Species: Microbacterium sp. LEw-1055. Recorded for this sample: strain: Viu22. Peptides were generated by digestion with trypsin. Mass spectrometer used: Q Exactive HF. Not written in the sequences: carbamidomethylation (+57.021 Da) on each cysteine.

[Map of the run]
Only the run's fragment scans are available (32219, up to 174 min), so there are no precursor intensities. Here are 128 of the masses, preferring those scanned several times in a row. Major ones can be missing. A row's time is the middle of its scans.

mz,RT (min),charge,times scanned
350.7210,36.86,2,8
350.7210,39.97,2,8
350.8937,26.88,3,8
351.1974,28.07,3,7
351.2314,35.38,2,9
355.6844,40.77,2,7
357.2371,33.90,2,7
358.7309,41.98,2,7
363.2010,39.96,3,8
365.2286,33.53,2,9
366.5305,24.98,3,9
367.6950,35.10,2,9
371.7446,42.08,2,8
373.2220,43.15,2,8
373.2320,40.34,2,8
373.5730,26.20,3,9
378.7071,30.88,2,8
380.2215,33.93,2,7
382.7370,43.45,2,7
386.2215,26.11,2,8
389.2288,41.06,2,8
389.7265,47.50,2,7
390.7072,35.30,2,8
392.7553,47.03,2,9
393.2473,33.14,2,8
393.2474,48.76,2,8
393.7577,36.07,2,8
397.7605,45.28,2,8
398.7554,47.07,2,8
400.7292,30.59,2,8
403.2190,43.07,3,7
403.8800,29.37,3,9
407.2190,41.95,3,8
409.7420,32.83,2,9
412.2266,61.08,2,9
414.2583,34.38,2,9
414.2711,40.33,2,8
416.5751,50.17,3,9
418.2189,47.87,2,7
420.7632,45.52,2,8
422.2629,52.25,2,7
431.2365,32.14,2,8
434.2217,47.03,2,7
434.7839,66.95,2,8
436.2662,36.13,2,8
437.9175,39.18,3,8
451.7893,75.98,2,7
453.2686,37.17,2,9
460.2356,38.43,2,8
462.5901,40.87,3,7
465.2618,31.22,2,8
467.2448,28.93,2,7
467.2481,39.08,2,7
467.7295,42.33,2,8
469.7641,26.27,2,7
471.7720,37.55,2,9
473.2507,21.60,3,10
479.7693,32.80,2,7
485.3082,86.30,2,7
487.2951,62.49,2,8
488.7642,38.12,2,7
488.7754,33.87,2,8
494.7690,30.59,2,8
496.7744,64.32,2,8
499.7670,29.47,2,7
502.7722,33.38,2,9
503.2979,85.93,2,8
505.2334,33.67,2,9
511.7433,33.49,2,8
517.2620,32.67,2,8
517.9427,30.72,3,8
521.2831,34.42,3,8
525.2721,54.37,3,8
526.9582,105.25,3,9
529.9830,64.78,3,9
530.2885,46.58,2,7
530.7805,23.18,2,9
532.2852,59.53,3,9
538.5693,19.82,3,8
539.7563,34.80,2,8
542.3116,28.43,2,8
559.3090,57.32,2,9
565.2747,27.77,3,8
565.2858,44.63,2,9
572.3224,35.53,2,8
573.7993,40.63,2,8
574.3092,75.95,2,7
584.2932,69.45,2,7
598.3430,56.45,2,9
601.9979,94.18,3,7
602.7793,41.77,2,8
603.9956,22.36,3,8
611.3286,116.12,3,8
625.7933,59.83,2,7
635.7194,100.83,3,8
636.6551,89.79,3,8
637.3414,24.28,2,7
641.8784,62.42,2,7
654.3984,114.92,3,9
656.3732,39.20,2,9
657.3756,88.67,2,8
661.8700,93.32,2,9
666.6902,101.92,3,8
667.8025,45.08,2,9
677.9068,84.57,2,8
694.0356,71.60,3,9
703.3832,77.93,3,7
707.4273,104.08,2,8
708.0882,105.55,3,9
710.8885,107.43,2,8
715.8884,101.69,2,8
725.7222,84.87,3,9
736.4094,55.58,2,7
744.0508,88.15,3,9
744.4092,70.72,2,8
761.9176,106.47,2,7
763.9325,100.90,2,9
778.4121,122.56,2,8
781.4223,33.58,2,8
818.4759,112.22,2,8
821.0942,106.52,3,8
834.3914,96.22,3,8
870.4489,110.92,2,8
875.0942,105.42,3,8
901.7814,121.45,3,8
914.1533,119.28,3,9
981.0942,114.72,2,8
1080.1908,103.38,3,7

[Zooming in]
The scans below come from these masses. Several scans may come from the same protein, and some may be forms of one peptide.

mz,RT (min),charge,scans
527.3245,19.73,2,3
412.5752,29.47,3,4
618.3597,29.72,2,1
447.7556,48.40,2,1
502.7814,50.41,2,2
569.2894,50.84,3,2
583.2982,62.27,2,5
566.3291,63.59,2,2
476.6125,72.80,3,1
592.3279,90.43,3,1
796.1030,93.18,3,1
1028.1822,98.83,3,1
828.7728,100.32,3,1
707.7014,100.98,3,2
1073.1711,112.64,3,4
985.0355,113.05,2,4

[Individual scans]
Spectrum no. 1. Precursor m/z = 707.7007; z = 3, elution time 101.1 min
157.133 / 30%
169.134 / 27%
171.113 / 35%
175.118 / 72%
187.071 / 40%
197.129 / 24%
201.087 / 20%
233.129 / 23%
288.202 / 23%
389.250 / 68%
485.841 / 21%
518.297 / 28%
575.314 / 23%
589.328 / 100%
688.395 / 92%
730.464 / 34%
Ranked matches:
1) VGFTPVGETPYGEVVAETRI (0.90)
Fragment matches:
m/z 288.202: y2
m/z 389.250: y3
m/z 518.297: y4
m/z 589.328: y5
m/z 688.395: y6
m/z 169.134: int(PV-CO)
m/z 171.113: int(VA)
m/z 187.071: int(GE)
m/z 197.129: int(PV)
m/z 201.087: int(AE)

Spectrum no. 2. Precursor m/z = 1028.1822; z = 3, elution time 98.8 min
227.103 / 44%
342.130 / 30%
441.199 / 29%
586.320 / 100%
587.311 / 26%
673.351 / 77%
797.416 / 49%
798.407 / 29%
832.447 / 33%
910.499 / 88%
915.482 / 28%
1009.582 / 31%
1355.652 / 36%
Ranked matches:
1) IHTSTTGVLVFPEVDEPDEVEISPNDLK with an M+2 precursor (0.90)
Fragment matches:
m/z 586.320: y5
m/z 673.351: y6
m/z 915.482: y8
m/z 797.416: b8
m/z 910.499: b9
m/z 227.103: int(PE)
m/z 342.130: int(DEP)
m/z 441.199: int(PEVD)

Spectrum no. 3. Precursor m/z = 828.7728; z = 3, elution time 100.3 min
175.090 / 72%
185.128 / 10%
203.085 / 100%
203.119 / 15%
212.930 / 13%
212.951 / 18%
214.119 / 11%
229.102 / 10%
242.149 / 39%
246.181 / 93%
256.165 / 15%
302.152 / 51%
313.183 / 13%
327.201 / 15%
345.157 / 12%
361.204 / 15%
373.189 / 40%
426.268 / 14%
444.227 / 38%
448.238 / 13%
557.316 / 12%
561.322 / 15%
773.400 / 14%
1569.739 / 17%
Ranked matches:
1) AMVAALLGDTPSTLRDVPDISDVK (0.90)
Fragment matches:
m/z 246.181: y2
m/z 361.204: y3
m/z 448.238: y4
m/z 561.322: y5
m/z 773.400: y7
m/z 203.085: b2
m/z 302.152: b3
m/z 373.189: b4
m/z 444.227: b5
m/z 175.090: a2
m/z 185.128: int(AL)
m/z 242.149: int(VAA)
m/z 256.165: int(AAL)

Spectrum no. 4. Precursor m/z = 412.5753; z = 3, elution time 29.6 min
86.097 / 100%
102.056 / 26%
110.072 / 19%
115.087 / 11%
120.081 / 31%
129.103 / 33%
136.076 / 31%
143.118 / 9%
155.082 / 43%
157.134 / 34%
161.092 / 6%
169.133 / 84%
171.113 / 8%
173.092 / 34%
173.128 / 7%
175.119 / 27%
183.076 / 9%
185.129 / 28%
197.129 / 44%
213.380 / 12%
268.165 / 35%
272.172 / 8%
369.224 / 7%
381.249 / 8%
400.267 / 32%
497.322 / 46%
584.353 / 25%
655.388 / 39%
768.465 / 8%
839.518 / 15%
Ranked matches:
1) EAPVALASPPRK (0.99)
Fragment matches:
m/z 400.267: y3
m/z 497.322: y4
m/z 584.353: y5
m/z 655.388: y6
m/z 768.465: y7
m/z 839.518: y8
m/z 129.103: y1-H2O
m/z 183.076: b2-H2O
m/z 102.056: a1
m/z 173.092: a2
m/z 143.118: int(VA-CO)
m/z 157.134: int(AL-CO)
m/z 169.133: int(PV-CO)
m/z 171.113: int(VA)
m/z 185.129: int(AL)
m/z 197.129: int(PV)
m/z 268.165: int(APV)
m/z 381.249: int(PVAL)
m/z 86.097: immonium L/I

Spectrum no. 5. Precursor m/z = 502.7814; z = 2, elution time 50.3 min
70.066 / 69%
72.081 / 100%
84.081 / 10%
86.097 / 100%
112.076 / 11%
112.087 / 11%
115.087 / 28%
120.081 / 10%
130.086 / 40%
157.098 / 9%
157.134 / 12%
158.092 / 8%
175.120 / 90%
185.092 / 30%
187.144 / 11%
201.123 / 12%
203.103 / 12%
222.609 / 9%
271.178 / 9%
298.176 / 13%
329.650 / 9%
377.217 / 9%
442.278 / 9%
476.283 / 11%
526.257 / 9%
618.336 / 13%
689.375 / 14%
Ranked matches:
1) TTLAAMAVAR (0.90)
Fragment matches:
m/z 175.120: y1
m/z 618.336: y6
m/z 689.375: y7
m/z 203.103: b2
m/z 158.092: y1-NH3
m/z 185.092: b2-H2O
m/z 298.176: b3-H2O
m/z 72.081: immonium V
m/z 86.097: immonium L/I
m/z 112.087: immonium R-NH3

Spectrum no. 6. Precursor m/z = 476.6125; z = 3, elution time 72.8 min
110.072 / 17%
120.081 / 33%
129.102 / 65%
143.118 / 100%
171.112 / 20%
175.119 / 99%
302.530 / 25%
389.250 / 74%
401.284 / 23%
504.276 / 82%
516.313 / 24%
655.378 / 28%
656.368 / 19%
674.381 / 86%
Ranked matches:
1) KALDIGGVGLDTLR (0.90)
Fragment matches:
m/z 175.119: y1
m/z 389.250: y3
m/z 504.276: y4
m/z 674.381: y6
m/z 655.378: b7
m/z 656.368: y6-H2O
m/z 143.118: int(IG-CO)
m/z 171.112: int(IG)

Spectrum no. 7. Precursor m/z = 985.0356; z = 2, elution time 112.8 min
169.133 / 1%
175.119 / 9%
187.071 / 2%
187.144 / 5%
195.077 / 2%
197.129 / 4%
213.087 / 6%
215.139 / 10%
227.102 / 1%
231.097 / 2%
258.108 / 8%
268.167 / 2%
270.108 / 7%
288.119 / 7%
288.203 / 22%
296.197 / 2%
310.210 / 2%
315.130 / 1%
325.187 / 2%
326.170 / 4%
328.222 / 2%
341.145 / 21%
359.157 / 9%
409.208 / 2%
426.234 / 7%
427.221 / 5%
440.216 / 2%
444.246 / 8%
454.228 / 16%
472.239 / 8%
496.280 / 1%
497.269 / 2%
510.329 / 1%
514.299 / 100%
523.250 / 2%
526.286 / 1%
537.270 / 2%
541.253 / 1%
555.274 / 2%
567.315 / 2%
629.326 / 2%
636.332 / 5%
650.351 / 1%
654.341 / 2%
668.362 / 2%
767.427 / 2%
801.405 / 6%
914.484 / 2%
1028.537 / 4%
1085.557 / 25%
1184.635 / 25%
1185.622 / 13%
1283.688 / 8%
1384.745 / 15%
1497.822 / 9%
Ranked matches:
1) AGETIITVVGNLTADPELR (0.99)
Fragment matches:
m/z 175.119: y1
m/z 288.203: y2
m/z 514.299: y4
m/z 629.326: y5
m/z 801.405: y7
m/z 914.484: y8
m/z 1028.537: y9
m/z 1085.557: y10
m/z 1184.635: y11
m/z 1283.688: y12
m/z 1384.745: y13
m/z 1497.822: y14
m/z 258.108: b3
m/z 359.157: b4
m/z 472.239: b5
m/z 496.280: y4-H2O
m/z 497.269: y4-NH3
m/z 341.145: b4-H2O
m/z 454.228: b5-H2O
m/z 567.315: b6-H2O
m/z 668.362: b7-H2O
m/z 767.427: b8-H2O
m/z 444.246: a5
m/z 187.071: int(GE)
m/z 187.144: int(TI-CO)
m/z 197.129: int(TI-H2O)
m/z 213.087: int(DP)
m/z 215.139: int(TI)
m/z 227.102: int(PE)
m/z 231.097: int(ET)
m/z 270.108: int(GET-H2O)
m/z 288.119: int(GET)
m/z 310.210: int(TII-H2O)
m/z 328.222: int(TII)

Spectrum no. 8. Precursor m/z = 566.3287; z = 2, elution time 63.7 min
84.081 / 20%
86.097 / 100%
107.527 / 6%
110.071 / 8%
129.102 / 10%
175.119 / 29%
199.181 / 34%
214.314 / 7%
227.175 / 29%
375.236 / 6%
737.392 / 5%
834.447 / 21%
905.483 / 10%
Ranked matches:
1) ILAPNTFTVR (0.99)
Fragment matches:
m/z 175.119: y1
m/z 375.236: y3
m/z 737.392: y6
m/z 834.447: y7
m/z 905.483: y8
m/z 227.175: b2
m/z 199.181: a2
m/z 86.097: immonium L/I

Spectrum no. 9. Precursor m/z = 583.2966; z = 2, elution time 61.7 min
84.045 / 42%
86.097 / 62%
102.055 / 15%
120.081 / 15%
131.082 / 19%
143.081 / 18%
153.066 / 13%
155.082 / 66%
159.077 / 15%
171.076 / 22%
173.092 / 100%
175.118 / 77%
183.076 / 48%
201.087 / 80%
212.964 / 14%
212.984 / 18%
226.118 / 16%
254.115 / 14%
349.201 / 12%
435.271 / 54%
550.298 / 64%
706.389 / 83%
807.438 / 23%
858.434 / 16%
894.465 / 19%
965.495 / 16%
Ranked matches:
1) EAASTGVDIFR (0.99)
Fragment matches:
m/z 175.118: y1
m/z 435.271: y3
m/z 550.298: y4
m/z 706.389: y6
m/z 807.438: y7
m/z 894.465: y8
m/z 965.495: y9
m/z 201.087: b2
m/z 183.076: b2-H2O
m/z 254.115: b3-H2O
m/z 102.055: a1
m/z 173.092: a2
m/z 131.082: int(AS-CO)
m/z 143.081: int(AA)
m/z 159.077: int(AS)
m/z 84.045: immonium E-H2O
m/z 86.097: immonium L/I
m/z 120.081: immonium F

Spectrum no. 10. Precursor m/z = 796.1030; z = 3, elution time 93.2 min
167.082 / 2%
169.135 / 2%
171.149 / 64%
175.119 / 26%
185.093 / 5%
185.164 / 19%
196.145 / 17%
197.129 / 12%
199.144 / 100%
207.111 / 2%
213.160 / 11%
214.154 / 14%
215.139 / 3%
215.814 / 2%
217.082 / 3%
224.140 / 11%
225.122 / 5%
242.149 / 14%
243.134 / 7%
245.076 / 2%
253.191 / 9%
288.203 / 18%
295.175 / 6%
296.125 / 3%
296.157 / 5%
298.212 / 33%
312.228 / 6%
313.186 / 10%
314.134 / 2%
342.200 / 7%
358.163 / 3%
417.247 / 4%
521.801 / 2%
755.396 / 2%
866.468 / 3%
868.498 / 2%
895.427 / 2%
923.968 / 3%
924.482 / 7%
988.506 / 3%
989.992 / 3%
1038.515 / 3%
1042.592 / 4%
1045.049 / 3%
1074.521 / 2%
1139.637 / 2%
Ranked matches:
1) VVVLEDTSTTGQSALAAVEALRR (0.90)
Fragment matches:
m/z 175.119: y1
m/z 866.468: y17^2
m/z 988.506: y19^2
m/z 1045.049: y20^2
m/z 199.144: b2
m/z 298.212: b3
m/z 868.498: y8-NH3
m/z 171.149: a2
m/z 185.164: int(VL-CO)
m/z 213.160: int(VL)
m/z 215.139: int(LE-CO)
m/z 217.082: int(DT)
m/z 225.122: int(LE-H2O)
m/z 242.149: int(AAV)
m/z 243.134: int(LE)
m/z 245.076: int(ED)
m/z 312.228: int(VVL)
m/z 342.200: int(VLE)
m/z 358.163: int(LED)

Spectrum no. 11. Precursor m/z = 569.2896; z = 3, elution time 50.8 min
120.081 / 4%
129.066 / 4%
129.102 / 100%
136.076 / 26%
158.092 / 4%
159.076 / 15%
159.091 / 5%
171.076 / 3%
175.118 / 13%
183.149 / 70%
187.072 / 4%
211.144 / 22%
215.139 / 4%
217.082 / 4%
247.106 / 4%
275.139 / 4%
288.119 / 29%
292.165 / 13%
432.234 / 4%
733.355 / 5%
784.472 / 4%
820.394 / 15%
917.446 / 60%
Ranked matches:
1) PLTGEYKPSTAEWAR (0.90)
Fragment matches:
m/z 175.118: y1
m/z 432.234: y3
m/z 733.355: y6
m/z 820.394: y7
m/z 917.446: y8
m/z 211.144: b2
m/z 158.092: y1-NH3
m/z 183.149: a2
m/z 159.076: int(TG)
m/z 187.072: int(GE)
m/z 215.139: int(LT)
m/z 288.119: int(TGE)
m/z 292.165: int(YK)
m/z 136.076: immonium Y
m/z 159.091: immonium W

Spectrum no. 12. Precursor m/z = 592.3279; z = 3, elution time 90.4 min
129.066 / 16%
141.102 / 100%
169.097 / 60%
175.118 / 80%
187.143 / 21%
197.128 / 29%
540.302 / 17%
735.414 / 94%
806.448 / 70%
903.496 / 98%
Ranked matches:
1) QITLTSEVPAGATIAFR (0.90)
Fragment matches:
m/z 175.118: y1
m/z 735.414: y7
m/z 806.448: y8
m/z 903.496: y9
m/z 540.302: b5-NH3
m/z 129.066: int(AG)
m/z 141.102: int(PA-CO)
m/z 169.097: int(PA)
m/z 197.128: int(VP)

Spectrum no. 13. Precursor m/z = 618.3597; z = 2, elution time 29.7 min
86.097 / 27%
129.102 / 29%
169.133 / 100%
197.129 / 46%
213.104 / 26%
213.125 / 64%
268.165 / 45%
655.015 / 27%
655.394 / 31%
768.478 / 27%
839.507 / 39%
The same neutral mass as scan 4, at another charge and at about the same time. Shared peaks include that scan's y6, y7 and y8.
Ranked matches:
1) EAPVALASPPRK (0.90)
Fragment matches:
m/z 655.394: y6
m/z 768.478: y7
m/z 839.507: y8
m/z 129.102: y1-H2O
m/z 268.165: int(APV)
m/z 86.097: immonium L/I

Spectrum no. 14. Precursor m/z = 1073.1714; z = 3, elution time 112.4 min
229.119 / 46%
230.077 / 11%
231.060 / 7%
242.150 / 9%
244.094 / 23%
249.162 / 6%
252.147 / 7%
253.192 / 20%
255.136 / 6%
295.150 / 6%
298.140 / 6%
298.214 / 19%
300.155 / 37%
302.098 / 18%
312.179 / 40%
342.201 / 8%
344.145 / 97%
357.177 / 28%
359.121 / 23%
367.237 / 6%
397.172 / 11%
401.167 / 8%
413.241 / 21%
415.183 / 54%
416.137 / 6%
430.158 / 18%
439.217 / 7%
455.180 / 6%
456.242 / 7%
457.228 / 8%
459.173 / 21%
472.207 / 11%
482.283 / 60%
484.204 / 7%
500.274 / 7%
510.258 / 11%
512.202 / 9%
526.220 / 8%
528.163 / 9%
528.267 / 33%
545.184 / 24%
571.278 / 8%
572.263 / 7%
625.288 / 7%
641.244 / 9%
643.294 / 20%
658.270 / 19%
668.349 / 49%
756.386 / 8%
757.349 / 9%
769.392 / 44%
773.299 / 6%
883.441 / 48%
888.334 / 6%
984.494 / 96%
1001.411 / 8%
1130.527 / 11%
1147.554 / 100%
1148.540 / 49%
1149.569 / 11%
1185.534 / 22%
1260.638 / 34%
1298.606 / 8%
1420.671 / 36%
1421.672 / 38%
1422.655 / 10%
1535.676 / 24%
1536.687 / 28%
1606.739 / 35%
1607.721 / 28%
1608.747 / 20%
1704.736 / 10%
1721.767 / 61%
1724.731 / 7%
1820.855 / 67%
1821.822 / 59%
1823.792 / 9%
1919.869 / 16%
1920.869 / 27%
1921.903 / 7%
Ranked matches:
1) IALDDLDADNELVVDADCLYTNTGEGLHR (0.99)
Fragment matches:
m/z 312.179: y2
m/z 482.283: y4
m/z 668.349: y6
m/z 769.392: y7
m/z 883.441: y8
m/z 984.494: y9
m/z 1147.554: y10
m/z 1260.638: y11
m/z 1420.671: y12
m/z 1535.676: y13
m/z 1606.739: y14
m/z 1721.767: y15
m/z 1820.855: y16
m/z 1919.869: y17
m/z 298.214: b3
m/z 413.241: b4
m/z 528.267: b5
m/z 756.386: b7
m/z 1185.534: b11
m/z 1298.606: b12
m/z 295.150: y2-NH3
m/z 1130.527: y10-NH3
m/z 1704.736: y15-NH3
m/z 510.258: b5-H2O
m/z 500.274: a5
m/z 229.119: int(LD)
m/z 230.077: int(DN)
m/z 231.060: int(DD)
m/z 244.094: int(NE)
m/z 300.155: int(ALD)
m/z 302.098: int(DAD)
m/z 342.201: int(ELV)
m/z 344.145: int(LDD)
m/z 357.177: int(NEL)
m/z 359.121: int(DNE)
m/z 401.167: int(VDAD)
m/z 415.183: int(ALDD)
m/z 430.158: int(ADNE)
m/z 457.228: int(LDDL)
m/z 459.173: int(DDLD)
m/z 472.207: int(DNEL)
m/z 1421.672: y12+i
m/z 1536.687: y13+i
m/z 1920.869: y17+i

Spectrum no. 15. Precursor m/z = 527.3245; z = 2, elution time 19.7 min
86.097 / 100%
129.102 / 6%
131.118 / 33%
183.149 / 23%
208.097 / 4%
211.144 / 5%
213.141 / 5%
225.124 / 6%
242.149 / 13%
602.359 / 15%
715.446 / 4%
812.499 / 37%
Ranked matches:
1) IQPLTTKPR (0.90)
Fragment matches:
m/z 602.359: y5
m/z 715.446: y6
m/z 812.499: y7
m/z 242.149: b2
m/z 225.124: b2-NH3
m/z 183.149: int(PL-CO)
m/z 211.144: int(PL)
m/z 86.097: immonium L/I

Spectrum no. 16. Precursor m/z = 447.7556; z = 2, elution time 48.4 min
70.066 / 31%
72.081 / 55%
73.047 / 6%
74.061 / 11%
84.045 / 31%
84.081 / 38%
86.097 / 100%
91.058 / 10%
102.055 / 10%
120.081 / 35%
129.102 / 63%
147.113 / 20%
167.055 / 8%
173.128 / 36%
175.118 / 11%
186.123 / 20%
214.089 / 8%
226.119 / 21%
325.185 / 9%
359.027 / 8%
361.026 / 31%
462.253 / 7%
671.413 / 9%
Ranked matches: no reliable match

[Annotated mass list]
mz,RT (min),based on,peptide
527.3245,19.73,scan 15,IQPLTTKPR
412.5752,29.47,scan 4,EAPVALASPPRK
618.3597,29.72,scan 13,EAPVALASPPRK
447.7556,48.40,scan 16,unknown
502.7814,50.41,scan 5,TTLAAMAVAR
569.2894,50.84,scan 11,PLTGEYKPSTAEWAR
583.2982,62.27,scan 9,EAASTGVDIFR
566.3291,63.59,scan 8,ILAPNTFTVR
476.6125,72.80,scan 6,KALDIGGVGLDTLR
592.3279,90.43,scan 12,QITLTSEVPAGATIAFR
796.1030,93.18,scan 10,VVVLEDTSTTGQSALAAVEALRR
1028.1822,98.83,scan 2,IHTSTTGVLVFPEVDEPDEVEISPNDLK with an M+2 precursor
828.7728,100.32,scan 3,AMVAALLGDTPSTLRDVPDISDVK
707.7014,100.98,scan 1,VGFTPVGETPYGEVVAETRI
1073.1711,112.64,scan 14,IALDDLDADNELVVDADCLYTNTGEGLHR
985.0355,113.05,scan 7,AGETIITVVGNLTADPELR